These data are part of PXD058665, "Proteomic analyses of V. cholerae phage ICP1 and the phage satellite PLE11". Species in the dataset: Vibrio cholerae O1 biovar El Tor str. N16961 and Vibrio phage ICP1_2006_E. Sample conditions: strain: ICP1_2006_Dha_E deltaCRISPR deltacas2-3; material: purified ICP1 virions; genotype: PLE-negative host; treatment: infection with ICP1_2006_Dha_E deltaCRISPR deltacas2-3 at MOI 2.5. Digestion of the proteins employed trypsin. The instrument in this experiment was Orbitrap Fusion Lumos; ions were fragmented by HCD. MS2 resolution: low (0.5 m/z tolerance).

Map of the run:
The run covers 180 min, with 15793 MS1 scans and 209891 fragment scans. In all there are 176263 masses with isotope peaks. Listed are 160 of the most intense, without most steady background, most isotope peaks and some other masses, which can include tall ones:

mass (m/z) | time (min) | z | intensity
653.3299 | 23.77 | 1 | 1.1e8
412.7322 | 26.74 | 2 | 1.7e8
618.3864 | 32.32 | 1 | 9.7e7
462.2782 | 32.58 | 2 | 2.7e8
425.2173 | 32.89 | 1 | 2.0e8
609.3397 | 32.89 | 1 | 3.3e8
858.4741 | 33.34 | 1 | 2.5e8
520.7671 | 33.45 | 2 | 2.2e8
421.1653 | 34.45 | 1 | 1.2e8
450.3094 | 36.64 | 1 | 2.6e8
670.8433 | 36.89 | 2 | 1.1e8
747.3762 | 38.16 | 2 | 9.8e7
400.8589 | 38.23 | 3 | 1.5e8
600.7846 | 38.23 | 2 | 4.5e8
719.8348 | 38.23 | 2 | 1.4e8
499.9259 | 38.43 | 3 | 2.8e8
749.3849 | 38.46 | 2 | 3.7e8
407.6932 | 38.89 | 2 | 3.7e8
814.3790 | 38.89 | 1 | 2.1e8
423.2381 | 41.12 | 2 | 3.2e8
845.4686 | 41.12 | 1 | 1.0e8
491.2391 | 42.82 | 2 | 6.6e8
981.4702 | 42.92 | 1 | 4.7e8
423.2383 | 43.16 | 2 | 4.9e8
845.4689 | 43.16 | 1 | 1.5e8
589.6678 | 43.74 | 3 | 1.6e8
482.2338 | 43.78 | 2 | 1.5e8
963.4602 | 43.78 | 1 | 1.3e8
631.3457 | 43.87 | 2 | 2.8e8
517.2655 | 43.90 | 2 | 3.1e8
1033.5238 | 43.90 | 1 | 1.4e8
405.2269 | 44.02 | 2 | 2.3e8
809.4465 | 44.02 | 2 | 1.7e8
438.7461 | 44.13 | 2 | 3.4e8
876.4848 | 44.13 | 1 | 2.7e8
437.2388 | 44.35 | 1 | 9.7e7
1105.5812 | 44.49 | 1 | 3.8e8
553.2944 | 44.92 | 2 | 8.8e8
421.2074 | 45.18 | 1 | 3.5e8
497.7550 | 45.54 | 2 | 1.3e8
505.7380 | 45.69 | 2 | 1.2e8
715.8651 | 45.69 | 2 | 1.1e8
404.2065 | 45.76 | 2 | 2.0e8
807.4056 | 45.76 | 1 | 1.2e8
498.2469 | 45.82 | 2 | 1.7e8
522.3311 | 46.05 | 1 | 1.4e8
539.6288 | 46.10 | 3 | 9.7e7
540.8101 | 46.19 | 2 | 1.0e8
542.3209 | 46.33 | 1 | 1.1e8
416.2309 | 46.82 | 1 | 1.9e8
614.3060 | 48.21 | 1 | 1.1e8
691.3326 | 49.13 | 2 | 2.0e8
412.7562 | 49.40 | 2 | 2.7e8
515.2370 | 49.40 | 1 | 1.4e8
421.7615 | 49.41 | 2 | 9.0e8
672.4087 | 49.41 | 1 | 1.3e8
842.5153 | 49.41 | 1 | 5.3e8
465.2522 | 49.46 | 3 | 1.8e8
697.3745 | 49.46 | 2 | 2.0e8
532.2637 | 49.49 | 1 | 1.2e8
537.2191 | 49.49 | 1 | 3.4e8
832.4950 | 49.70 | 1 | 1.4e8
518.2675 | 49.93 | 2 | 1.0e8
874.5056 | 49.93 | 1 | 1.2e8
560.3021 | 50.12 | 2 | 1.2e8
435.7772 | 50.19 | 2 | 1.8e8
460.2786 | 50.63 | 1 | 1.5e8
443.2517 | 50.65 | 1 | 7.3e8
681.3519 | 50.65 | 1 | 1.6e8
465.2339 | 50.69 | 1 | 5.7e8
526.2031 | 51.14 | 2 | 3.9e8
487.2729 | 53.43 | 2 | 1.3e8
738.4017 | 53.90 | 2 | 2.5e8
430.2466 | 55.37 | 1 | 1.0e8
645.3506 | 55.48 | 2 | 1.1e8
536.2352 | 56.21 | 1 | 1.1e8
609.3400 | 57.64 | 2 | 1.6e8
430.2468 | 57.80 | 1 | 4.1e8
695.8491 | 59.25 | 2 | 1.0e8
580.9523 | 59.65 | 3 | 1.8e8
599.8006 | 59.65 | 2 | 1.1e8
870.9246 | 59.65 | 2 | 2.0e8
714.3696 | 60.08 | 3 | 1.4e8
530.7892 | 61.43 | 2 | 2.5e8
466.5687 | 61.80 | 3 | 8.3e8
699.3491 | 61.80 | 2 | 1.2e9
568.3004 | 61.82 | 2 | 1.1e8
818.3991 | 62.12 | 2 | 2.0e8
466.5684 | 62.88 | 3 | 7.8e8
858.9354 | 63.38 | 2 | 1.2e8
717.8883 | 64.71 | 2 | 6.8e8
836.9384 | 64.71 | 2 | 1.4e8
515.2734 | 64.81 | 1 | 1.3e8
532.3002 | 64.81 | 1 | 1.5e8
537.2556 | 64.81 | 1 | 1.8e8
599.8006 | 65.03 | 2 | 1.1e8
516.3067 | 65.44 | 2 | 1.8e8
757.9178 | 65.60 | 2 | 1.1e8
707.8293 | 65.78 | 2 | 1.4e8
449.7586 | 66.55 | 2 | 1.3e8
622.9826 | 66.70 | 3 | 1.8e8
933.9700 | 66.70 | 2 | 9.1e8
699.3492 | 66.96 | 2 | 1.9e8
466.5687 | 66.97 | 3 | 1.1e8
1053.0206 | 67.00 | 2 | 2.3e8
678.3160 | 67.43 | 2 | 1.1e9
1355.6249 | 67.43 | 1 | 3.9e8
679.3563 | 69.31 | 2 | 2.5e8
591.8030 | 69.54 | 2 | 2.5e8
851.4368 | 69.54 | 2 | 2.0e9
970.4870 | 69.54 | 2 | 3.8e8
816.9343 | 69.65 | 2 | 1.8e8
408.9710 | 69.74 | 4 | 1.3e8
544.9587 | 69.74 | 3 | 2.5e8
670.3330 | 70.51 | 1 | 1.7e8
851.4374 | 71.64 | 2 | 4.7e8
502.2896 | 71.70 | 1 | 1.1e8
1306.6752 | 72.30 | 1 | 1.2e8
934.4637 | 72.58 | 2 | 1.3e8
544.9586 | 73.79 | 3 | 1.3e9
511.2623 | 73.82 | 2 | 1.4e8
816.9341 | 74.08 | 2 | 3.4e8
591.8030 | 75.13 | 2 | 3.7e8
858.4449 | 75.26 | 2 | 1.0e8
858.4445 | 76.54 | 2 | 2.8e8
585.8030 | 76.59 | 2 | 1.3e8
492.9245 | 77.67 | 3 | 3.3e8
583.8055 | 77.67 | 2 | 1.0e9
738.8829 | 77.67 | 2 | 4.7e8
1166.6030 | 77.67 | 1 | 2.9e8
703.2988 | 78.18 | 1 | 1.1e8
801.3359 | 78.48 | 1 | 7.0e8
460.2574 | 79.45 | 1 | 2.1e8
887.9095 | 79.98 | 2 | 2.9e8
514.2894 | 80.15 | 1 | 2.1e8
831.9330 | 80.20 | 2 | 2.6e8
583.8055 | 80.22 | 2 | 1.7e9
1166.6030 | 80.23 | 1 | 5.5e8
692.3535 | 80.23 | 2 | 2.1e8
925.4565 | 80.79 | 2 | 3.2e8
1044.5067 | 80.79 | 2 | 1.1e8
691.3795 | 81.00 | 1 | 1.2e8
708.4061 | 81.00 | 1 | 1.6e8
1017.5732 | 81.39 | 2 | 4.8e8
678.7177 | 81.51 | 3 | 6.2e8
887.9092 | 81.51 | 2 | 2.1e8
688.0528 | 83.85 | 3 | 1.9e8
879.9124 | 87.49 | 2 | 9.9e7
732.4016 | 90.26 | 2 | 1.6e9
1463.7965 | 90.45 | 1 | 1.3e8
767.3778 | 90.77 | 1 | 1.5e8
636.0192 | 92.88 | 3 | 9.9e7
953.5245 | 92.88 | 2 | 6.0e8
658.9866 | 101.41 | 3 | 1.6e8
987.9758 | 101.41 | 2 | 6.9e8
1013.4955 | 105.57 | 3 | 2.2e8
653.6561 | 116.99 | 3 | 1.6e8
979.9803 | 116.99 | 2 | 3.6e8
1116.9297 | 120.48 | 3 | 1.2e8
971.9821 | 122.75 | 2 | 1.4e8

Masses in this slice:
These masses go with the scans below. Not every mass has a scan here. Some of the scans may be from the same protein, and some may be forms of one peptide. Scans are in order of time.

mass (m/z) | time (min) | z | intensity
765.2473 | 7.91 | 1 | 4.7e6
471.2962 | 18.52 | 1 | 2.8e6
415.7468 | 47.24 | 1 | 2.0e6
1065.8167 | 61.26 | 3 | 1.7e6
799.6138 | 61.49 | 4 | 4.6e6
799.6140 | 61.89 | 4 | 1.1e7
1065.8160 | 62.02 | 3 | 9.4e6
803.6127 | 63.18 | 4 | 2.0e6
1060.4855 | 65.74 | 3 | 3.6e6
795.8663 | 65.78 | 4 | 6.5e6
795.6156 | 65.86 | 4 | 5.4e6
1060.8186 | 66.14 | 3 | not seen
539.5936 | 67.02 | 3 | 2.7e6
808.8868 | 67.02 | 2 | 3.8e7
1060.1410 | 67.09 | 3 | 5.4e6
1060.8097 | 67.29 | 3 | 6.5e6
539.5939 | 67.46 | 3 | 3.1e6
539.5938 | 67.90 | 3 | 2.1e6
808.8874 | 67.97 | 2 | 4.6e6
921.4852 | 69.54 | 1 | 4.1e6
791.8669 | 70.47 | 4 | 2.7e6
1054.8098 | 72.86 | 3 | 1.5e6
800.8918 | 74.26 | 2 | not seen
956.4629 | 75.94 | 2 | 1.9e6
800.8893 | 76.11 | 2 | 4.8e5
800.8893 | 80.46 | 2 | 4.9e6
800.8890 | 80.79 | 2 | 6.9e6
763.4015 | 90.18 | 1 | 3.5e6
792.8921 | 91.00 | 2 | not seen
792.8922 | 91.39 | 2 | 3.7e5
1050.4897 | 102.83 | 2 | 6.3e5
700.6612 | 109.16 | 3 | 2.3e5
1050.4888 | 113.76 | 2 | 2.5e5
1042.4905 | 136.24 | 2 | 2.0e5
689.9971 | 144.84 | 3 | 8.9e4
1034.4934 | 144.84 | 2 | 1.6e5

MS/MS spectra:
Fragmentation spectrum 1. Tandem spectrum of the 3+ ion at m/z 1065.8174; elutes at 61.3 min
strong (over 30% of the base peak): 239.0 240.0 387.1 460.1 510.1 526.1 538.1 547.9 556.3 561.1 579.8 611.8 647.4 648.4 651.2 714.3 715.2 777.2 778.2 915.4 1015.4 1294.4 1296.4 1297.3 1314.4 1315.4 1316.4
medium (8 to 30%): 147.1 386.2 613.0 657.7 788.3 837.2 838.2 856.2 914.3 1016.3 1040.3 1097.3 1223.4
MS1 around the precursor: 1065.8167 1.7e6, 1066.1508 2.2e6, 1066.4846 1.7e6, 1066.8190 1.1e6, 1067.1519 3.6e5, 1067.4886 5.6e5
ID: QQM[+15.9949]TNLHAGDQAYM[+15.9949]FLPSDTHSETGQGAK
Match confidence: strong, 90%
Source protein: Uncharacterized protein ORF127 (ORF127, F1D1F0, Vibrio phage ICP1)
Peak identities:
* 147.1 = y1
* 460.1 = y5
* 561.1 = y6
* 777.2 = y8
* 914.3 = y9
* 1015.4 = y10
* 1314.4 = y13
* 657.7 = y13²⁺
* 714.3 = y14²⁺
* 788.3 = y15²⁺
* 239.0 = b2-H2O
* 715.2 = b6-NH3
* 1294.4 = b12-NH3
* 386.2 = y4-NH3 or b3-H2O
* 1223.4 = b11-NH3 or y23-H2O²⁺
* 778.2 = y8 M+1
* 1016.3 = y10 M+1
* 1315.4 = y13 M+1

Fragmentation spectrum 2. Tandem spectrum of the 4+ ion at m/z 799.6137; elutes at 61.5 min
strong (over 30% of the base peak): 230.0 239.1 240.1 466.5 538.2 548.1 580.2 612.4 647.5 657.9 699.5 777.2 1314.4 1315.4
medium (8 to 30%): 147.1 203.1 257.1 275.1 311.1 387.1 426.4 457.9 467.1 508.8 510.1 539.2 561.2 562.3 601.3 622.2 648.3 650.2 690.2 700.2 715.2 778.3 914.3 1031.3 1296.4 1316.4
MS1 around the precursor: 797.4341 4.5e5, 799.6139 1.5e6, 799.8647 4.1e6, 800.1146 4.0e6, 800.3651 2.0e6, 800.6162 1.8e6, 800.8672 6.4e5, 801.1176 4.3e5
The same neutral mass as scan 1, in a different charge state and at about the same time. Shared peaks include that scan's y1, y6, y8, y9, y13 and y13²⁺.
ID: QQM[+15.9949]TNLHAGDQAYM[+15.9949]FLPSDTHSETGQGAK
Match confidence: strong, 90%
Source protein: Uncharacterized protein ORF127 (ORF127, F1D1F0, Vibrio phage ICP1)
Peak identities:
* 147.1 = y1
* 275.1 = y3
* 561.2 = y6
* 690.2 = y7
* 777.2 = y8
* 914.3 = y9
* 457.9 = y9²⁺
* 1314.4 = y13
* 657.9 = y13²⁺
* 239.1 = b2-H2O
* 387.1 = b3-NH3
* 715.2 = b6-NH3
* 257.1 = b2 or y3-H2O
* 778.3 = y8 M+1

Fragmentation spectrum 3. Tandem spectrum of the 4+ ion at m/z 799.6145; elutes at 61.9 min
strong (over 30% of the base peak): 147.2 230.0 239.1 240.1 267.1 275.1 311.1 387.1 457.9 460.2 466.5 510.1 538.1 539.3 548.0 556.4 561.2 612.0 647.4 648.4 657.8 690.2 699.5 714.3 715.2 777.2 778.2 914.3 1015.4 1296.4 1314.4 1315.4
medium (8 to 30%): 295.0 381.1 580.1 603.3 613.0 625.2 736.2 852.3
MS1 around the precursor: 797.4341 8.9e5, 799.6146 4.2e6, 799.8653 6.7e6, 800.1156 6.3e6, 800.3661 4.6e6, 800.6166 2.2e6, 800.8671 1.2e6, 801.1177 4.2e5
The same neutral mass as scan 1, in a different charge state. Shared peaks include scan 1's y5, y6, y8, y9, y10, y13, y13²⁺ and y14²⁺.
ID: QQM[+15.9949]TNLHAGDQAYM[+15.9949]FLPSDTHSETGQGAK
Match confidence: strong, 90%
Source protein: Uncharacterized protein ORF127 (ORF127, F1D1F0, Vibrio phage ICP1)
Peak identities:
* 147.2 = y1
* 275.1 = y3
* 460.2 = y5
* 561.2 = y6
* 690.2 = y7
* 777.2 = y8
* 914.3 = y9
* 1015.4 = y10
* 1314.4 = y13
* 657.8 = y13²⁺
* 714.3 = y14²⁺
* 852.3 = b7-NH3 or y16-H2O²⁺
* 778.2 = y8 M+1
* 1315.4 = y13 M+1

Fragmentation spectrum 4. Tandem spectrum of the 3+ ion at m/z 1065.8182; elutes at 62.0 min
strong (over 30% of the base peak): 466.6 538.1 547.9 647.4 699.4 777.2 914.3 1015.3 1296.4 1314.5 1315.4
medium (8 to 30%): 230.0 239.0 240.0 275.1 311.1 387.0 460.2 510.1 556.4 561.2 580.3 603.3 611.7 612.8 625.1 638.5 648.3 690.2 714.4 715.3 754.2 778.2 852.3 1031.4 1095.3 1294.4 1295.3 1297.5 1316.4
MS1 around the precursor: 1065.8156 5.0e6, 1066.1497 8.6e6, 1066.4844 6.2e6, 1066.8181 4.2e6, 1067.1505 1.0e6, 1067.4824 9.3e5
The same precursor as scan 1. Shared peaks include that scan's y5, y6, y8, y9, y10, y13 and y14²⁺.
ID: QQM[+15.9949]TNLHAGDQAYM[+15.9949]FLPSDTHSETGQGAK
Match confidence: strong, 90%
Source protein: Uncharacterized protein ORF127 (ORF127, F1D1F0, Vibrio phage ICP1)
Peak identities:
* 275.1 = y3
* 460.2 = y5
* 561.2 = y6
* 690.2 = y7
* 777.2 = y8
* 914.3 = y9
* 1015.3 = y10
* 1314.5 = y13
* 714.4 = y14²⁺
* 239.0 = b2-H2O
* 387.0 = b3-NH3
* 715.3 = b6-NH3
* 1095.3 = b10-NH3
* 1294.4 = b12-NH3
* 852.3 = b7-NH3 or y16-H2O²⁺
* 778.2 = y8 M+1
* 1295.3 = b12-NH3 M+1
* 1315.4 = y13 M+1

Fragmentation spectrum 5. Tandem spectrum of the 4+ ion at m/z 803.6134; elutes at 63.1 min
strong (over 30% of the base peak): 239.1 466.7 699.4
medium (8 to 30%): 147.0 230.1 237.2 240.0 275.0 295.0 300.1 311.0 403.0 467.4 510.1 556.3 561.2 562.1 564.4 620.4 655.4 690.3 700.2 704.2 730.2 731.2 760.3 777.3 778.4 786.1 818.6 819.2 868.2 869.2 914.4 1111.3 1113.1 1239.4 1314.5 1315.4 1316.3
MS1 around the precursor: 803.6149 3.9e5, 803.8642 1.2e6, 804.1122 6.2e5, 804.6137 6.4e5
ID: QQM[+15.9949]TNLHAGDQAYM[+31.9898]FLPSDTHSETGQGAK
Match confidence: very weak, 35%
Source protein: Uncharacterized protein ORF127 (ORF127, F1D1F0, Vibrio phage ICP1), if the peptide is right
Peak identities:
* 147.0 = y1
* 275.0 = y3
* 403.0 = y4
* 561.2 = y6
* 690.3 = y7
* 777.3 = y8
* 914.4 = y9
* 1314.5 = y13
* 819.2 = b14²⁺
* 760.3 = y8-NH3
* 239.1 = b2-H2O
* 704.2 = a6
* 869.2 = b7 or y16²⁺
* 778.4 = y8 M+1
* 1315.4 = y13 M+1

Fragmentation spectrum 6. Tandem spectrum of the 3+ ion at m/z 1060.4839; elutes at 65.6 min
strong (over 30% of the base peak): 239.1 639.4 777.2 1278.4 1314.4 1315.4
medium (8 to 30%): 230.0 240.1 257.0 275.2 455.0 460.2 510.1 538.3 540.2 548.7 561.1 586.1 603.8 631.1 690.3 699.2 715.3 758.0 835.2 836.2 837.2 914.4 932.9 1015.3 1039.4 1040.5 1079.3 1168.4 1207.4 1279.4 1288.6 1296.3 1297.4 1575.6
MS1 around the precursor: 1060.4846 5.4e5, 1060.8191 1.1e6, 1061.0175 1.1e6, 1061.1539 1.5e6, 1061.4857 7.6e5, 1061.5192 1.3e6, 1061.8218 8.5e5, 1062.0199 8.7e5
Compared with scan 2, the neutral mass is about 16.00 Da lighter. Shared peaks include scan 2's y3, y6, y7, y8, y9 and y13.
ID: QQMTNLHAGDQAYM[+15.9949]FLPSDTHSETGQGAK
Match confidence: strong, 90%
Source protein: Uncharacterized protein ORF127 (ORF127, F1D1F0, Vibrio phage ICP1)
Peak identities:
* 275.2 = y3
* 460.2 = y5
* 561.1 = y6
* 690.3 = y7
* 777.2 = y8
* 914.4 = y9
* 1015.3 = y10
* 1314.4 = y13
* 257.0 = b2
* 548.7 = b10²⁺
* 1296.3 = y13-H2O
* 1297.4 = y13-NH3
* 239.1 = b2-H2O
* 586.1 = b5-NH3
* 699.2 = b6-NH3
* 835.2 = b7-H2O
* 1079.3 = b10-NH3
* 1207.4 = b11-NH3
* 1278.4 = b12-NH3
* 639.4 = b12-H2O²⁺
* 1279.4 = b12-NH3 M+1
* 1315.4 = y13 M+1

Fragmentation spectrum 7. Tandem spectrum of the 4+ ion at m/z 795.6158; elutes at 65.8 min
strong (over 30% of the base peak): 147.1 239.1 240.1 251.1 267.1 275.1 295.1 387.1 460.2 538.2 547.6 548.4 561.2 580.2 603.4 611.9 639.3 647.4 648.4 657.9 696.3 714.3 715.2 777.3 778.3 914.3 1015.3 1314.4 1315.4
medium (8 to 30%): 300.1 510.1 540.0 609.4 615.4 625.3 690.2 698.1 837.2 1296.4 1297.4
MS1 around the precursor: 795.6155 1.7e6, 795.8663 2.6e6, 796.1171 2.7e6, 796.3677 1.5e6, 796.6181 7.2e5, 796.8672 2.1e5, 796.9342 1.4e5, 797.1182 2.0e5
Same neutral mass as scan 6, in a different charge state and at about the same time. A modification may sit on another residue here, which would move the fragments between the two sites. Recurring here: scan 6's y3, y5, y6, y7, y8, y9, y10 and y13.
ID: QQM[+15.9949]TNLHAGDQAYMFLPSDTHSETGQGAK
Match confidence: weak, 55%
Competing matches: QQMTNLHAGDQAYM[+15.9949]FLPSDTHSETGQGAK - very weak, 35%
The site of the modification is ambiguous.
Source protein: Uncharacterized protein ORF127 (ORF127, F1D1F0, Vibrio phage ICP1)
Peak identities (first sequence):
* 147.1 = y1
* 275.1 = y3
* 460.2 = y5
* 561.2 = y6
* 690.2 = y7
* 777.3 = y8
* 914.3 = y9
* 1015.3 = y10
* 609.4 = y12²⁺
* 1314.4 = y13
* 657.9 = y13²⁺
* 714.3 = y14²⁺
* 647.4 = y18³⁺
* 1296.4 = y13-H2O
* 239.1 = b2-H2O
* 778.3 = y8 M+1
* 1297.4 = y13-H2O M+1
* 1315.4 = y13 M+1

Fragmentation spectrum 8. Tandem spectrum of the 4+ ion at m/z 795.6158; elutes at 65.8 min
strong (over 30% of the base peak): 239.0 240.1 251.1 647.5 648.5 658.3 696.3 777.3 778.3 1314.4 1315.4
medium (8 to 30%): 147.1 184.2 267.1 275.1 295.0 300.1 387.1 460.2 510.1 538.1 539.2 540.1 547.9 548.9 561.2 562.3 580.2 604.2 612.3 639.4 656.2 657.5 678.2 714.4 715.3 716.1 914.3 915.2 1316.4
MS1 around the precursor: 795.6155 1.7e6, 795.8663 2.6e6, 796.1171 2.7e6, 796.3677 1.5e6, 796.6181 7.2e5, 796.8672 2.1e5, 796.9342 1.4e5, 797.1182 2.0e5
Same neutral mass as scan 6, in a different charge state and at about the same time. A modification may sit on another residue here, which would move the fragments between the two sites. Shared peaks include that scan's y3, y5, y6, y8, y9 and y13.
ID: QQM[+15.9949]TNLHAGDQAYMFLPSDTHSETGQGAK
Match confidence: moderate, 80%
Competing matches: QQMTNLHAGDQAYM[+15.9949]FLPSDTHSETGQGAK - very weak, 10%
The site of the modification is ambiguous.
Source protein: Uncharacterized protein ORF127 (ORF127, F1D1F0, Vibrio phage ICP1)
Peak identities (first sequence):
* 147.1 = y1
* 275.1 = y3
* 460.2 = y5
* 561.2 = y6
* 777.3 = y8
* 914.3 = y9
* 1314.4 = y13
* 714.4 = y14²⁺
* 647.5 = y18³⁺
* 656.2 = b12²⁺
* 239.0 = b2-H2O
* 387.1 = b3-NH3

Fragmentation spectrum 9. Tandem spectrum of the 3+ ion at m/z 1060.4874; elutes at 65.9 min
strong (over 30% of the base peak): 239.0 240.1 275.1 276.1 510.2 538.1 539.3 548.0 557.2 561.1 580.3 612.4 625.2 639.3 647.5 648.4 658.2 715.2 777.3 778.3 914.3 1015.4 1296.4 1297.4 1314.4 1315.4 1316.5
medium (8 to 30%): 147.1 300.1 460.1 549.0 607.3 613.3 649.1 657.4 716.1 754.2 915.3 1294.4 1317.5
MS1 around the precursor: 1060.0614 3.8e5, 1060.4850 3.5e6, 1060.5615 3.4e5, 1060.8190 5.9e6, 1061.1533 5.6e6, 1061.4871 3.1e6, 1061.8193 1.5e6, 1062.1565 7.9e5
ID: QQMTNLHAGDQAYM[+15.9949]FLPSDTHSETGQGAK
Match confidence: weak, 45%
Competing matches: QQM[+15.9949]TNLHAGDQAYMFLPSDTHSETGQGAK - weak, 45%
The site of the modification is ambiguous.
Source protein: Uncharacterized protein ORF127 (ORF127, F1D1F0, Vibrio phage ICP1)
Peak identities (first sequence):
* 147.1 = y1
* 275.1 = y3
* 460.1 = y5
* 561.1 = y6
* 777.3 = y8
* 914.3 = y9
* 1015.4 = y10
* 1314.4 = y13
* 648.4 = b12²⁺
* 239.0 = b2-H2O

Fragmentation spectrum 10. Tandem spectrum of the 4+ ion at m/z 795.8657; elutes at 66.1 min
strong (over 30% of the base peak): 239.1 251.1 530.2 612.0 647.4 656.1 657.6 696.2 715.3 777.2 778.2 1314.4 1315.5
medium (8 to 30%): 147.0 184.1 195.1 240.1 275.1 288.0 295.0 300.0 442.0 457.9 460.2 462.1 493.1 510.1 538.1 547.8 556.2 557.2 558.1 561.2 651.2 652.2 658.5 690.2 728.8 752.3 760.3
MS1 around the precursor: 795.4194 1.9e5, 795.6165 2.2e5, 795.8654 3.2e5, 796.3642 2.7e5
ID: QQM[+15.9949]TNLHAGDQAYMFLPSDTHSETGQGAK isolated at M+1
Match confidence: strong, 85%
Source protein: Uncharacterized protein ORF127 (ORF127, F1D1F0, Vibrio phage ICP1)
Peak identities:
* 147.0 = y1
* 275.1 = y3
* 460.2 = y5
* 561.2 = y6
* 690.2 = y7
* 777.2 = y8
* 457.9 = y9²⁺
* 1314.4 = y13
* 657.6 = y13²⁺
* 647.4 = y18³⁺
* 656.1 = b12²⁺
* 442.0 = y5-H2O
* 760.3 = y8-NH3
* 547.8 = b10-H2O²⁺
* 1315.5 = y13 M+1

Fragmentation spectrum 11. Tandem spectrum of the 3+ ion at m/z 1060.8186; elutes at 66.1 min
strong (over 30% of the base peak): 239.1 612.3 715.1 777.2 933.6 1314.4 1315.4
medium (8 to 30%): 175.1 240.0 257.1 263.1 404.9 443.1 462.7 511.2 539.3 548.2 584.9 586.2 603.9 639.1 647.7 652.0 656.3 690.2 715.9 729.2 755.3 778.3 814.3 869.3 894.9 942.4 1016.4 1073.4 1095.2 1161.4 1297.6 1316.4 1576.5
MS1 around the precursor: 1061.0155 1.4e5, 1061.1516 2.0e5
ID: QQM[+15.9949]TNLHAGDQAYMFLPSDTHSETGQGAK isolated at M+1
Match confidence: very weak, 35%
Competing matches: QQMTNLHAGDQAYM[+15.9949]FLPSDTHSETGQGAK isolated at M+1 - very weak, 20%
The site of the modification is ambiguous.
Source protein: Uncharacterized protein ORF127 (ORF127, F1D1F0, Vibrio phage ICP1), if the peptide is right
Peak identities (first sequence):
* 690.2 = y7
* 777.2 = y8
* 1314.4 = y13
* 257.1 = b2
* 869.3 = b7
* 656.3 = b12²⁺
* 933.6 = b16²⁺
* 443.1 = y5-NH3
* 1297.6 = y13-NH3
* 239.1 = b2-H2O
* 715.1 = b6-NH3
* 1095.2 = b10-NH3
* 1016.4 = b18-H2O²⁺
* 778.3 = y8 M+1
* 1315.4 = y13 M+1

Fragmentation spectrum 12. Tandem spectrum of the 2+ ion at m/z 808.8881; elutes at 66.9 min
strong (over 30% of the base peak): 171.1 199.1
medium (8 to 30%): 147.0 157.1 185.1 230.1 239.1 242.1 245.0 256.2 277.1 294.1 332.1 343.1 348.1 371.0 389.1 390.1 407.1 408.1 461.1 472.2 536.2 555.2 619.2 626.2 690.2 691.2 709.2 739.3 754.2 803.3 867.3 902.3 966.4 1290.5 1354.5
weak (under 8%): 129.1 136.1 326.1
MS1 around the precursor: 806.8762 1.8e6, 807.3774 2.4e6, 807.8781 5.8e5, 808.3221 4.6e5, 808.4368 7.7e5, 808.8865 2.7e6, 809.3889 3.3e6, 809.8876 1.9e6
ID: VVGSDEYLAM[+15.9949]ELM[+15.9949]K
Match confidence: very strong, 99%
Source protein: Uncharacterized protein ORF127 (ORF127, F1D1F0, Vibrio phage ICP1)
Peak identities:
* 147.0 = y1
* 294.1 = y2
* 407.1 = y3
* 536.2 = y4
* 754.2 = y6
* 867.3 = y7
* 199.1 = b2
* 256.2 = b3
* 343.1 = b4
* 129.1 = y1-H2O
* 277.1 = y2-NH3
* 389.1 = y3-H2O
* 390.1 = y3-NH3
* 239.1 = b3-NH3
* 326.1 = b4-NH3
* 171.1 = a2
* 136.1 = imm. Y

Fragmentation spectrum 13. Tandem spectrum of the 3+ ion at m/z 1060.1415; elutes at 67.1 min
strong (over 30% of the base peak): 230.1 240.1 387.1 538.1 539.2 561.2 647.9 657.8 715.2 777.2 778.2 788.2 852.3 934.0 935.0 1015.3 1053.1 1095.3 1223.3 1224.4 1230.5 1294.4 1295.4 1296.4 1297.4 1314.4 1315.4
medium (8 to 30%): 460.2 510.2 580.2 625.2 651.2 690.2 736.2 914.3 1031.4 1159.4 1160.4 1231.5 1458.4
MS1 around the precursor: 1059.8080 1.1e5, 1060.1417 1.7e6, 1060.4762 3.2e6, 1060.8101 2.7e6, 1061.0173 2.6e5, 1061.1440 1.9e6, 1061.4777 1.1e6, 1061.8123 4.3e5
Compared with scan 6, the neutral mass is about 1.03 Da lighter. Recurring here: scan 6's y5, y6, y7, y8, y9, y10 and y13.
ID: [-17.0265]-QQM[+15.9949]TNLHAGDQAYM[+15.9949]FLPSDTHSETGQGAK
Match confidence: very strong, 99%
Source protein: Uncharacterized protein ORF127 (ORF127, F1D1F0, Vibrio phage ICP1)
Peak identities:
* 460.2 = y5
* 561.2 = y6
* 690.2 = y7
* 777.2 = y8
* 914.3 = y9
* 1015.3 = y10
* 1314.4 = y13
* 657.8 = y13²⁺
* 788.2 = y15²⁺
* 240.1 = b2
* 387.1 = b3
* 715.2 = b6
* 852.3 = b7
* 1095.3 = b10
* 1223.3 = b11
* 1294.4 = b12
* 647.9 = b12²⁺
* 778.2 = y8 M+1
* 1224.4 = b11 M+1
* 1295.4 = b12 M+1
* 1315.4 = y13 M+1

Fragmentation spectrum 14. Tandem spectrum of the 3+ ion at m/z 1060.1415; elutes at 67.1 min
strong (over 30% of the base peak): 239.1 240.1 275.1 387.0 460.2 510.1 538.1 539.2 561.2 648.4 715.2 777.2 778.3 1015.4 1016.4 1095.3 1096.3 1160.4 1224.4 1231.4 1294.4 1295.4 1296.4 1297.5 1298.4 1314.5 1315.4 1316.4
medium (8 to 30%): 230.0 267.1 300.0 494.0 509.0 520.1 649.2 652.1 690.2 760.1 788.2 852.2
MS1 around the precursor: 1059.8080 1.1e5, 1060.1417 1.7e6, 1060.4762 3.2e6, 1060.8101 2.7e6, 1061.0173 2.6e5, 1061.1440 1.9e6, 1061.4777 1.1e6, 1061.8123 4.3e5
Same precursor as scan 13 and at about the same time. The peaks in common include scan 13's b12, y5, y6, y7, y8, y10, y13 and y15²⁺.
ID: [-17.0265]-QQM[+15.9949]TNLHAGDQAYM[+15.9949]FLPSDTHSETGQGAK
Match confidence: very strong, 99%
Source protein: Uncharacterized protein ORF127 (ORF127, F1D1F0, Vibrio phage ICP1)
Peak identities:
* 275.1 = y3
* 460.2 = y5
* 561.2 = y6
* 690.2 = y7
* 777.2 = y8
* 1015.4 = y10
* 1314.5 = y13
* 788.2 = y15²⁺
* 387.0 = b3
* 715.2 = b6
* 852.2 = b7
* 1095.3 = b10
* 1294.4 = b12

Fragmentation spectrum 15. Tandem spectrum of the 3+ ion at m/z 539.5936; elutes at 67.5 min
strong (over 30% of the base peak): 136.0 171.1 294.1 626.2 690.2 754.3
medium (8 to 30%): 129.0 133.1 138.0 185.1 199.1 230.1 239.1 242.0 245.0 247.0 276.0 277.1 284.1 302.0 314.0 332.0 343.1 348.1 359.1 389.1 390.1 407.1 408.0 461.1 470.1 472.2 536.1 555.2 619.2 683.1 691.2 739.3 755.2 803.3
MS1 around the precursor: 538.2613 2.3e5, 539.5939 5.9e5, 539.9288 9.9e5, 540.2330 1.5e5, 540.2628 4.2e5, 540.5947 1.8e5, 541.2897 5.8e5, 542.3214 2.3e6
Same neutral mass as scan 12, at another charge. Recurring here: that scan's b2, b4, y2, y3, y4 and y6.
ID: VVGSDEYLAM[+15.9949]ELM[+15.9949]K
Match confidence: very strong, 99%
Source protein: Uncharacterized protein ORF127 (ORF127, F1D1F0, Vibrio phage ICP1)
Peak identities:
* 294.1 = y2
* 407.1 = y3
* 536.1 = y4
* 683.1 = y5
* 754.3 = y6
* 199.1 = b2
* 343.1 = b4
* 129.0 = y1-H2O
* 276.0 = y2-H2O
* 277.1 = y2-NH3
* 171.1 = a2
* 136.0 = imm. Y
* 755.2 = y6 M+1

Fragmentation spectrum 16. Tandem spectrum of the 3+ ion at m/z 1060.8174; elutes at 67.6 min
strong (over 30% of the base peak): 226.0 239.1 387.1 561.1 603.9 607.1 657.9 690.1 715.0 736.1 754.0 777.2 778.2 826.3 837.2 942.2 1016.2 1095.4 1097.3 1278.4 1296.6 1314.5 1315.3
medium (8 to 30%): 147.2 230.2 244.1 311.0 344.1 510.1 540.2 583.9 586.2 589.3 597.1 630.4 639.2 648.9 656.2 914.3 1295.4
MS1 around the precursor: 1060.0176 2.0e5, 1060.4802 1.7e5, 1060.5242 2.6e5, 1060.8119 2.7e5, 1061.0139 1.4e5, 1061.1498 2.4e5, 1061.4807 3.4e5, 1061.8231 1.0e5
ID: QQMTN[+0.9840]LHAGDQAYM[+15.9949]FLPSDTHSETGQGAK
Match confidence: weak, 40%
Competing matches: QQMTNLHAGDQAYM[+15.9949]FLPSDTHSETGQGAK isolated at M+1 - very weak, 30%; Q[+0.9840]QMTNLHAGDQAYM[+15.9949]FLPSDTHSETGQGAK - very weak, 5%
Source protein: Uncharacterized protein ORF127 (ORF127, F1D1F0, Vibrio phage ICP1), if the peptide is right
Peak identities (first sequence):
* 561.1 = y6
* 690.1 = y7
* 777.2 = y8
* 914.3 = y9
* 1314.5 = y13
* 657.9 = y13²⁺
* 603.9 = b5
* 1097.3 = b10
* 648.9 = b12²⁺
* 837.2 = b7-NH3
* 540.2 = b10-H2O²⁺
* 1278.4 = b12-H2O
* 778.2 = y8 M+1
* 1315.3 = y13 M+1

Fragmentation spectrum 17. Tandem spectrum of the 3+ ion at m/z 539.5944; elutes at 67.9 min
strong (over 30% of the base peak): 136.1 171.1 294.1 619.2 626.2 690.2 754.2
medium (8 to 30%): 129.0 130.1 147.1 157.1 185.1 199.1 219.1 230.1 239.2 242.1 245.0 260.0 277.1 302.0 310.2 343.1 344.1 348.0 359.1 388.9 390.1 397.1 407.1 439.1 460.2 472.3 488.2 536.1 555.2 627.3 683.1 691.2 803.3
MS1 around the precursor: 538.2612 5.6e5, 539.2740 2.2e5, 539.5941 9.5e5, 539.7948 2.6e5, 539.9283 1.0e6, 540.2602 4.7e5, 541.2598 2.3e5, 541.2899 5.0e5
The same neutral mass as scan 12, at another charge. Shared peaks include scan 12's b2, b4, y1, y2, y3, y4 and y6.
ID: VVGSDEYLAM[+15.9949]ELM[+15.9949]K
Match confidence: very strong, 99%
Source protein: Uncharacterized protein ORF127 (ORF127, F1D1F0, Vibrio phage ICP1)
Peak identities:
* 147.1 = y1
* 294.1 = y2
* 407.1 = y3
* 536.1 = y4
* 683.1 = y5
* 754.2 = y6
* 199.1 = b2
* 343.1 = b4
* 129.0 = y1-H2O
* 277.1 = y2-NH3
* 171.1 = a2
* 136.1 = imm. Y

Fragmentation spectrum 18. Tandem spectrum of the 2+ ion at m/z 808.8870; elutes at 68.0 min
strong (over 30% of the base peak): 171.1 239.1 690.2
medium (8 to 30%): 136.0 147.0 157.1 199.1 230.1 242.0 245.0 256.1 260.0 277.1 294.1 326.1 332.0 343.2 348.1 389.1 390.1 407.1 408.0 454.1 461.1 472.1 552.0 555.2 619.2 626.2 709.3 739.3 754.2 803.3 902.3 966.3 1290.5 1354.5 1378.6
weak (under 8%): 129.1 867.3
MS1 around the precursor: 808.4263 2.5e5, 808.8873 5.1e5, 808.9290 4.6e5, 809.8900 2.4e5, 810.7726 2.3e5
The same neutral mass as scan 15, in a different charge state. The peaks in common include that scan's b2, b4, y2, y3 and y6.
ID: VVGSDEYLAM[+15.9949]ELM[+15.9949]K
Match confidence: very strong, 99%
Source protein: Uncharacterized protein ORF127 (ORF127, F1D1F0, Vibrio phage ICP1)
Peak identities:
* 147.0 = y1
* 294.1 = y2
* 407.1 = y3
* 754.2 = y6
* 867.3 = y7
* 199.1 = b2
* 256.1 = b3
* 343.2 = b4
* 129.1 = y1-H2O
* 277.1 = y2-NH3
* 389.1 = y3-H2O
* 390.1 = y3-NH3
* 171.1 = a2
* 136.0 = imm. Y

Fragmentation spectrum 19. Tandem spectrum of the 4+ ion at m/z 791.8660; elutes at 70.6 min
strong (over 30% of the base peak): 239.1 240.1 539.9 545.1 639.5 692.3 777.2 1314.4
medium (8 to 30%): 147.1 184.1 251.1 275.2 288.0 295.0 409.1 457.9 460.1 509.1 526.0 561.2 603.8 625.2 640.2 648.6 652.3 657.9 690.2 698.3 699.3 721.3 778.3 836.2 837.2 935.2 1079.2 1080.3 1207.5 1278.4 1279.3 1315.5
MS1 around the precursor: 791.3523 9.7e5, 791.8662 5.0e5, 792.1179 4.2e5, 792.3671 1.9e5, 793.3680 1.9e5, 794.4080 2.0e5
ID: QQMTNLHAGDQAYMFLPSDTHSETGQGAK isolated at M+1
Match confidence: moderate, 75%
Competing matches: QQMTN[+0.9840]LHAGDQAYMFLPSDTHSETGQGAK - very weak, 10%
A deamidated peptide is hard to tell from a heavier isotope of the unmodified one.
Source protein: Uncharacterized protein ORF127 (ORF127, F1D1F0, Vibrio phage ICP1)
Peak identities (first sequence):
* 147.1 = y1
* 275.2 = y3
* 460.1 = y5
* 561.2 = y6
* 690.2 = y7
* 777.2 = y8
* 457.9 = y9²⁺
* 1314.4 = y13
* 657.9 = y13²⁺
* 935.2 = y17²⁺
* 239.1 = b2-H2O
* 698.3 = b6-H2O
* 836.2 = b7-NH3
* 1079.2 = b10-NH3
* 1207.5 = b11-NH3
* 1278.4 = b12-NH3
* 648.6 = b12²⁺ or y13-H2O²⁺
* 778.3 = y8 M+1
* 1080.3 = b10-NH3 M+1
* 1279.3 = b12-NH3 M+1
* 1315.5 = y13 M+1

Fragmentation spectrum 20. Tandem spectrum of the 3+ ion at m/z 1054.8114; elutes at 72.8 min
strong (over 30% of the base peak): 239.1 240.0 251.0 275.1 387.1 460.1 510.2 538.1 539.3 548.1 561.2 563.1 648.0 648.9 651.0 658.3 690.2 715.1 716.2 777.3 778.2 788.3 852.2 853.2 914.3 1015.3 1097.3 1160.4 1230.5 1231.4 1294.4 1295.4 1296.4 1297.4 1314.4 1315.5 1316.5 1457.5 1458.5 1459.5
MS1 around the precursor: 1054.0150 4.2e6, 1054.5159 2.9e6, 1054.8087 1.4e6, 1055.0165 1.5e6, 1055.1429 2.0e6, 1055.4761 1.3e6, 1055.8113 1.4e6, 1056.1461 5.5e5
Against scan 13, the neutral mass is about 15.99 Da lighter. Shared peaks include that scan's y5, y6, y7, y8, y9, y10, y13 and y15²⁺.
ID: [-17.0265]-QQM[+15.9949]TNLHAGDQAYMFLPSDTHSETGQGAK
Match confidence: very strong, 99%
Source protein: Uncharacterized protein ORF127 (ORF127, F1D1F0, Vibrio phage ICP1)
Peak identities:
* 275.1 = y3
* 460.1 = y5
* 561.2 = y6
* 690.2 = y7
* 777.3 = y8
* 914.3 = y9
* 1015.3 = y10
* 1314.4 = y13
* 788.3 = y15²⁺
* 387.1 = b3
* 715.1 = b6
* 852.2 = b7
* 548.1 = b10²⁺
* 1294.4 = b12
* 1457.5 = b13
* 1315.5 = y13 M+1

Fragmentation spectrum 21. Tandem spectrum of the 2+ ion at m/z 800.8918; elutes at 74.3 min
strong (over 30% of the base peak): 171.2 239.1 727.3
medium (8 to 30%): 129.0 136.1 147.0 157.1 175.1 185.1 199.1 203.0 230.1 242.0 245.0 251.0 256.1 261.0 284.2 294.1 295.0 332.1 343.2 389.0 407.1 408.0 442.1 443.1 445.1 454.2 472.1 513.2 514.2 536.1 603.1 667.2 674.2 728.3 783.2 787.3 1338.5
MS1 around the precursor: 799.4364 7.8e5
Relative to scan 15, this peptide measures about 15.99 Da lighter. Shared peaks include scan 15's b2, b4, y2, y3 and y4. Shifted by that mass: scan 15's y5 to 667.2.
ID: VVGSDEYLAMELM[+15.9949]K
Match confidence: very strong, 98%
Source protein: Uncharacterized protein ORF127 (ORF127, F1D1F0, Vibrio phage ICP1)
Peak identities:
* 147.0 = y1
* 294.1 = y2
* 407.1 = y3
* 536.1 = y4
* 667.2 = y5
* 199.1 = b2
* 256.1 = b3
* 343.2 = b4
* 129.0 = y1-H2O
* 239.1 = b3-NH3
* 171.2 = a2
* 136.1 = imm. Y

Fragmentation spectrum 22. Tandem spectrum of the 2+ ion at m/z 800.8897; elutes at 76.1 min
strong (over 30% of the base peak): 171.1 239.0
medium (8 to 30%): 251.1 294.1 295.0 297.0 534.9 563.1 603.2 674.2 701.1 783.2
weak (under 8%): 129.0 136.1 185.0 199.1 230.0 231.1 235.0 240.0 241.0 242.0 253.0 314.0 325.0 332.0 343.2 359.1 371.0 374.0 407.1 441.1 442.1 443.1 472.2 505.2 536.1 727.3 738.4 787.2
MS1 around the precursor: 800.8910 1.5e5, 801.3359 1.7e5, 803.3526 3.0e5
The same precursor as scan 21, but 2 min later. Recurring here: that scan's b2, b4, y2 and y3.
ID: VVGSDEYLAMELM[+15.9949]K
Match confidence: strong, 90%
Source protein: Uncharacterized protein ORF127 (ORF127, F1D1F0, Vibrio phage ICP1)
Peak identities:
* 294.1 = y2
* 407.1 = y3
* 738.4 = y6
* 199.1 = b2
* 343.2 = b4
* 129.0 = y1-H2O
* 325.0 = b4-H2O
* 171.1 = a2
* 136.1 = imm. Y

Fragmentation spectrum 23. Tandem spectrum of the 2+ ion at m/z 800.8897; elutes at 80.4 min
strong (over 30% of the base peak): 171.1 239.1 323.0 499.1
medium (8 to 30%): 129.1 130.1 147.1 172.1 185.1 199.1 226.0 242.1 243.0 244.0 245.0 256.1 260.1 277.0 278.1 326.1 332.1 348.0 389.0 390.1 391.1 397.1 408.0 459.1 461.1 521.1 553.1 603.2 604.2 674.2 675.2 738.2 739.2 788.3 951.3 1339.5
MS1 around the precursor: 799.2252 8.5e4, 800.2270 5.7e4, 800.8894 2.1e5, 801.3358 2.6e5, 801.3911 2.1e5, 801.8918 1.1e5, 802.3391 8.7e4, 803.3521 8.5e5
Same precursor as scan 21, but 6 min later. A modification may sit on another residue here, which would move the fragments between the two sites. Shared peaks include that scan's b2, b3 and y1.
ID: VVGSDEYLAM[+15.9949]ELMK
Match confidence: strong, 90%
Source protein: Uncharacterized protein ORF127 (ORF127, F1D1F0, Vibrio phage ICP1)
Peak identities:
* 147.1 = y1
* 278.1 = y2
* 391.1 = y3
* 738.2 = y6
* 199.1 = b2
* 256.1 = b3
* 129.1 = y1-H2O
* 260.1 = y2-H2O
* 239.1 = b3-NH3
* 326.1 = b4-NH3
* 171.1 = a2

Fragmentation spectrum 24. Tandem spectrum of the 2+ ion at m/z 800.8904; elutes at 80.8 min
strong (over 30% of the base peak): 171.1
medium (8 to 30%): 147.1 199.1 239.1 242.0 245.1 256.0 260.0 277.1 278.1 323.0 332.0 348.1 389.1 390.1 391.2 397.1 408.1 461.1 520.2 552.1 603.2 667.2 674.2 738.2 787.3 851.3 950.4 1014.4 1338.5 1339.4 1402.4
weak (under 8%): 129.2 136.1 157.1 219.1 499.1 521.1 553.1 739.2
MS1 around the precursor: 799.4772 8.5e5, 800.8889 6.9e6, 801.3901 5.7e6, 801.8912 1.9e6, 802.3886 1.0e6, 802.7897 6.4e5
The same precursor as scan 23 and at about the same time. Shared peaks include scan 23's b2, b3, y1, y2, y3 and y6.
ID: VVGSDEYLAM[+15.9949]ELMK
Match confidence: very strong, 99%
Source protein: Uncharacterized protein ORF127 (ORF127, F1D1F0, Vibrio phage ICP1)
Peak identities:
* 147.1 = y1
* 278.1 = y2
* 391.2 = y3
* 520.2 = y4
* 667.2 = y5
* 738.2 = y6
* 851.3 = y7
* 1014.4 = y8
* 1402.4 = y12
* 199.1 = b2
* 256.0 = b3
* 129.2 = y1-H2O
* 260.0 = y2-H2O
* 239.1 = b3-NH3
* 171.1 = a2
* 136.1 = imm. Y
* 739.2 = y6 M+1

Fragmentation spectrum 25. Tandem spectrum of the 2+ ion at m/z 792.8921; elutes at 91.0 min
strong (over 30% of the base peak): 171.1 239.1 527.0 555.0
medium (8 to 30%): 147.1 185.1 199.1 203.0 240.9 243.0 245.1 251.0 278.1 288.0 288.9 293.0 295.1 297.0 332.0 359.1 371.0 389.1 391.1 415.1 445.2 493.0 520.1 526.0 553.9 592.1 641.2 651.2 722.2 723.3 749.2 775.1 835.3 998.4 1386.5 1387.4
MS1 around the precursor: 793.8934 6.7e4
Compared with scan 22, the neutral mass is about 16.00 Da lighter. Recurring here: that scan's b2. Moved by the same mass: scan 22's y2 to 278.1, y3 to 391.1, y6 to 722.2.
ID: VVGSDEYLAMELMK
Match confidence: very strong, 99%
Source protein: Uncharacterized protein ORF127 (ORF127, F1D1F0, Vibrio phage ICP1)
Peak identities:
* 147.1 = y1
* 278.1 = y2
* 391.1 = y3
* 520.1 = y4
* 651.2 = y5
* 722.2 = y6
* 835.3 = y7
* 998.4 = y8
* 1386.5 = y12
* 199.1 = b2
* 239.1 = b3-NH3
* 171.1 = a2
* 723.3 = y6 M+1
* 1387.4 = y12 M+1

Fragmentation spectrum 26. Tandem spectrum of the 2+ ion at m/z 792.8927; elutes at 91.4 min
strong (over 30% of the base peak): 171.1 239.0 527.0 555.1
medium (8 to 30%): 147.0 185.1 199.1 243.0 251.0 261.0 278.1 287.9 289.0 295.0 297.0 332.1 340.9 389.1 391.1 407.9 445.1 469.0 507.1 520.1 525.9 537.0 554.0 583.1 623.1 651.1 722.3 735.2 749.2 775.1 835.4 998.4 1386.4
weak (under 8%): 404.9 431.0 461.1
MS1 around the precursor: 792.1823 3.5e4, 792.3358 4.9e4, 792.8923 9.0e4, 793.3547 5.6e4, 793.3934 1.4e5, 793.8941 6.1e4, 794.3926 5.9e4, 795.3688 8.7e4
Same precursor as scan 25 and at about the same time. Shared peaks include scan 25's y2, y3, y4, y5, y6, y7, y8 and y12.
ID: VVGSDEYLAMELMK
Match confidence: very strong, 99%
Source protein: Uncharacterized protein ORF127 (ORF127, F1D1F0, Vibrio phage ICP1)
Peak identities:
* 147.0 = y1
* 278.1 = y2
* 391.1 = y3
* 520.1 = y4
* 651.1 = y5
* 722.3 = y6
* 835.4 = y7
* 998.4 = y8
* 1386.4 = y12
* 199.1 = b2
* 261.0 = y2-NH3
* 555.1 = y9-H2O²⁺
* 171.1 = a2

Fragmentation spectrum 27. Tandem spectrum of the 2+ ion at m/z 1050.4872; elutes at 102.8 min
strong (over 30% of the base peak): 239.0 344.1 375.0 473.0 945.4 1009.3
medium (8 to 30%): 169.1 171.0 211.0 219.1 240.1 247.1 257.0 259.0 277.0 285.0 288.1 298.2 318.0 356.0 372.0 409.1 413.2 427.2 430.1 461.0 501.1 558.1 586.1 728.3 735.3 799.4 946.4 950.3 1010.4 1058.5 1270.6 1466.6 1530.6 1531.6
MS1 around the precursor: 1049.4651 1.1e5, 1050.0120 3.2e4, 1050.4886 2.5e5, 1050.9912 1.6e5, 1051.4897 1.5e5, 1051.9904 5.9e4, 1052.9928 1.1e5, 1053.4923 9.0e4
ID: DMAGMPVM[+15.9949]ELPLSFM[+15.9949]EAAK
Match confidence: moderate, 75%
Competing matches: DMAGM[+15.9949]PVMELPLSFM[+15.9949]EAAK - very weak, 15%
The site of the modification is ambiguous.
Source protein: Uncharacterized protein ORF127 (ORF127, F1D1F0, Vibrio phage ICP1)
Peak identities (first sequence):
* 799.4 = y7
* 1009.3 = y9
* 247.1 = b2
* 318.0 = b3
* 375.0 = b4
* 219.1 = a2
* 950.3 = a9
* 1010.4 = y9 M+1

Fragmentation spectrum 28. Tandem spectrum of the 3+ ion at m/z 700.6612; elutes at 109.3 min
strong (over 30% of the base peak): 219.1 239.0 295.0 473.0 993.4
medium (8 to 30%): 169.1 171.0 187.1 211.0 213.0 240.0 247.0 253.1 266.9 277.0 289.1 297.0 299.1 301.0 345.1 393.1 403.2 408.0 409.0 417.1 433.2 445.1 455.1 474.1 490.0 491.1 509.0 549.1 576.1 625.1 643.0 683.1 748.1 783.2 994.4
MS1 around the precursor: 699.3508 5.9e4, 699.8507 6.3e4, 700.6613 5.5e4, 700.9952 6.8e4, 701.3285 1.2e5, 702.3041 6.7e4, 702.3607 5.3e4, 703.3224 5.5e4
ID: DMAGM[+15.9949]PVM[+15.9949]ELPLSFMEAAK
Match confidence: moderate, 80%
Source protein: Uncharacterized protein ORF127 (ORF127, F1D1F0, Vibrio phage ICP1), if the peptide is right
Peak identities:
* 289.1 = y3
* 549.1 = y5
* 783.2 = y7
* 993.4 = y9
* 247.0 = b2
* 433.2 = b8²⁺
* 219.1 = a2
* 994.4 = y9 M+1

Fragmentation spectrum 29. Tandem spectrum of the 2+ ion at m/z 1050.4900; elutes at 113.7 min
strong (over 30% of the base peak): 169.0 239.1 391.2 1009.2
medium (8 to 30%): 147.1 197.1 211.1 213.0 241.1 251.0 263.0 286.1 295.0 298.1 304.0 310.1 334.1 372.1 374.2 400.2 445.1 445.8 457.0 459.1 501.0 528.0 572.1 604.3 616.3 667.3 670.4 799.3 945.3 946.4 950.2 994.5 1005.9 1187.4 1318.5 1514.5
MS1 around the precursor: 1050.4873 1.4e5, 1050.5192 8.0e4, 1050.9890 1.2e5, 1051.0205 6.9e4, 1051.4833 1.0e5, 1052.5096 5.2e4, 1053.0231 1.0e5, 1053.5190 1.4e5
ID: DM[+15.9949]AGMPVMELPLSFM[+15.9949]EAAK
Match confidence: moderate, 80%
Competing matches: DM[+15.9949]AGMPVM[+15.9949]ELPLSFMEAAK - very weak, 5%
The site of the modification is ambiguous.
Source protein: Uncharacterized protein ORF127 (ORF127, F1D1F0, Vibrio phage ICP1)
Peak identities (first sequence):
* 147.1 = y1
* 799.3 = y7
* 1009.2 = y9
* 263.0 = b2
* 334.1 = b3
* 391.2 = b4
* 400.2 = y4-H2O

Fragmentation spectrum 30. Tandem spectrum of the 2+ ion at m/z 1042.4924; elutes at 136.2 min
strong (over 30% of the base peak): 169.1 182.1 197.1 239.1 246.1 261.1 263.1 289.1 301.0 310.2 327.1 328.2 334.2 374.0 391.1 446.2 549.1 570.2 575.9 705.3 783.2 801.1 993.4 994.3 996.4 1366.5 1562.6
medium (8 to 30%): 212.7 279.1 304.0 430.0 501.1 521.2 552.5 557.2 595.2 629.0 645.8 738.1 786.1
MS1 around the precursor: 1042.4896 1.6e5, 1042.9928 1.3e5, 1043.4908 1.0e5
ID: DM[+15.9949]AGMPVMELPLSFMEAAK
Match confidence: very strong, 99%
Source protein: Uncharacterized protein ORF127 (ORF127, F1D1F0, Vibrio phage ICP1)
Peak identities:
* 289.1 = y3
* 549.1 = y5
* 783.2 = y7
* 993.4 = y9
* 1366.5 = y12
* 1562.6 = y14
* 263.1 = b2
* 334.2 = b3
* 391.1 = b4
* 994.3 = y9 M+1

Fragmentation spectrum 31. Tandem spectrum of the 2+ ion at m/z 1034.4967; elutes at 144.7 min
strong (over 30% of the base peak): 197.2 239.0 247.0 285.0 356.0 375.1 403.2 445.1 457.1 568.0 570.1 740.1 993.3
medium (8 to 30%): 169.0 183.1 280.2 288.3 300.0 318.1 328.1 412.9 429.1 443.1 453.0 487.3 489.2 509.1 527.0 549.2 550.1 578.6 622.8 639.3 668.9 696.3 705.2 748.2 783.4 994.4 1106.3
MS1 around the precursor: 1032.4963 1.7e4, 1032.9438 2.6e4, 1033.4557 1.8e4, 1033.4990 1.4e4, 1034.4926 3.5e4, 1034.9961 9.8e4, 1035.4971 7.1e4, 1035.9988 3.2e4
Compared with scan 30, the neutral mass is about 15.99 Da lighter. The peaks in common include that scan's y5, y7 and y9. Shifted by that mass: that scan's b2 to 247.0, b3 to 318.1, b4 to 375.1.
ID: DMAGMPVMELPLSFMEAAK
Match confidence: strong, 90%
Source protein: Uncharacterized protein ORF127 (ORF127, F1D1F0, Vibrio phage ICP1)
Peak identities:
* 549.2 = y5
* 696.3 = y6
* 783.4 = y7
* 993.3 = y9
* 247.0 = b2
* 318.1 = b3
* 375.1 = b4
* 300.0 = b3-H2O
* 994.4 = y9 M+1

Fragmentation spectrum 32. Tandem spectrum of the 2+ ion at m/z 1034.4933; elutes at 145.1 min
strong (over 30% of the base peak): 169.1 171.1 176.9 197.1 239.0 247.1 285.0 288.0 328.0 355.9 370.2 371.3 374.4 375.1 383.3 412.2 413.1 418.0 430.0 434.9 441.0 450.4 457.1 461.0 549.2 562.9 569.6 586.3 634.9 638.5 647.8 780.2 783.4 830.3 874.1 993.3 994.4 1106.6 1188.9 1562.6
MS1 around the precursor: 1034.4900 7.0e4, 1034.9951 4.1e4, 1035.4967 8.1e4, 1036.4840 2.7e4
Same precursor as scan 31 and at about the same time. Recurring here: that scan's b2, b4, y5 and y7.
ID: DMAGMPVMELPLSFMEAAK
Match confidence: strong, 90%
Source protein: Uncharacterized protein ORF127 (ORF127, F1D1F0, Vibrio phage ICP1)
Peak identities:
* 549.2 = y5
* 783.4 = y7
* 1106.6 = y10
* 1562.6 = y14
* 247.1 = b2
* 375.1 = b4

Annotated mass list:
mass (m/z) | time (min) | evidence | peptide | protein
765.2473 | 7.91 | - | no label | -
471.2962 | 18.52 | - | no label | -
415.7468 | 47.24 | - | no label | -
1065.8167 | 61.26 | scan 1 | QQM[+15.9949]TNLHAGDQAYM[+15.9949]FLPSDTHSETGQGAK | ORF127
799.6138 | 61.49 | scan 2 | QQM[+15.9949]TNLHAGDQAYM[+15.9949]FLPSDTHSETGQGAK | ORF127
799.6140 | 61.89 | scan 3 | QQM[+15.9949]TNLHAGDQAYM[+15.9949]FLPSDTHSETGQGAK | ORF127
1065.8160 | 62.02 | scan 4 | QQM[+15.9949]TNLHAGDQAYM[+15.9949]FLPSDTHSETGQGAK | ORF127
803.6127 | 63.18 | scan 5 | QQM[+15.9949]TNLHAGDQAYM[+31.9898]FLPSDTHSETGQGAK (only a guess) | ORF127, if the peptide is right
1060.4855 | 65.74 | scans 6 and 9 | QQMTNLHAGDQAYM[+15.9949]FLPSDTHSETGQGAK | ORF127
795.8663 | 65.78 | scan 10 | QQM[+15.9949]TNLHAGDQAYMFLPSDTHSETGQGAK isolated at M+1 | ORF127
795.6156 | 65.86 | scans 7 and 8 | QQM[+15.9949]TNLHAGDQAYMFLPSDTHSETGQGAK (site uncertain) | ORF127
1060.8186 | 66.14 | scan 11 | QQM[+15.9949]TNLHAGDQAYMFLPSDTHSETGQGAK isolated at M+1 (only a guess) | ORF127, if the peptide is right
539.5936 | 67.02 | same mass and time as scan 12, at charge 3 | VVGSDEYLAM[+15.9949]ELM[+15.9949]K | ORF127
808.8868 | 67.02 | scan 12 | VVGSDEYLAM[+15.9949]ELM[+15.9949]K | ORF127
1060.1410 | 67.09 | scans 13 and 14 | [-17.0265]-QQM[+15.9949]TNLHAGDQAYM[+15.9949]FLPSDTHSETGQGAK | ORF127
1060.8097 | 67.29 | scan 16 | QQMTN[+0.9840]LHAGDQAYM[+15.9949]FLPSDTHSETGQGAK (only a guess) | ORF127, if the peptide is right
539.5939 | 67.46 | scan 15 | VVGSDEYLAM[+15.9949]ELM[+15.9949]K | ORF127
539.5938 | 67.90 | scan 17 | VVGSDEYLAM[+15.9949]ELM[+15.9949]K | ORF127
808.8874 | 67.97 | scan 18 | VVGSDEYLAM[+15.9949]ELM[+15.9949]K | ORF127
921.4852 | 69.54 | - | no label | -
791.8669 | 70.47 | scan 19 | QQMTNLHAGDQAYMFLPSDTHSETGQGAK isolated at M+1 (uncertain) | ORF127
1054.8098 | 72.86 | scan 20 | [-17.0265]-QQM[+15.9949]TNLHAGDQAYMFLPSDTHSETGQGAK | ORF127
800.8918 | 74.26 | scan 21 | VVGSDEYLAMELM[+15.9949]K | ORF127
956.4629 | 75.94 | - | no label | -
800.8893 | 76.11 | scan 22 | VVGSDEYLAMELM[+15.9949]K | ORF127
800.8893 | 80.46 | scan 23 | VVGSDEYLAM[+15.9949]ELMK | ORF127
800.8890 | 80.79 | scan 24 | VVGSDEYLAM[+15.9949]ELMK | ORF127
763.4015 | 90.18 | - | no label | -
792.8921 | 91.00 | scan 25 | VVGSDEYLAMELMK | ORF127
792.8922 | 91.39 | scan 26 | VVGSDEYLAMELMK | ORF127
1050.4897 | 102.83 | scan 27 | DMAGMPVM[+15.9949]ELPLSFM[+15.9949]EAAK (site uncertain) | ORF127
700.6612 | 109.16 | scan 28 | DMAGM[+15.9949]PVM[+15.9949]ELPLSFMEAAK (uncertain) | ORF127, if the peptide is right
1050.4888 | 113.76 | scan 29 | DM[+15.9949]AGMPVMELPLSFM[+15.9949]EAAK (site uncertain) | ORF127
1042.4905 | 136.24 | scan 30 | DM[+15.9949]AGMPVMELPLSFMEAAK | ORF127
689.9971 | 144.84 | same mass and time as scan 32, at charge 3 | DMAGMPVMELPLSFMEAAK | ORF127
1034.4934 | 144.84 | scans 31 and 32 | DMAGMPVMELPLSFMEAAK | ORF127

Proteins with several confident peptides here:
- Scans 1, 2, 3, 4, 6, 7, 8, 9, 10, 12, 13, 14, 15, 17, 18, 19, 20, 21, 22, 23, 24, 25, 26, 27, 29, 30, 31 and 32: 3 peptides of Uncharacterized protein ORF127 (ORF127, F1D1F0, Vibrio phage ICP1). These scans cover residues 259-320 of its 508 residues. Scans 5, 11, 16 and 28 may belong here too.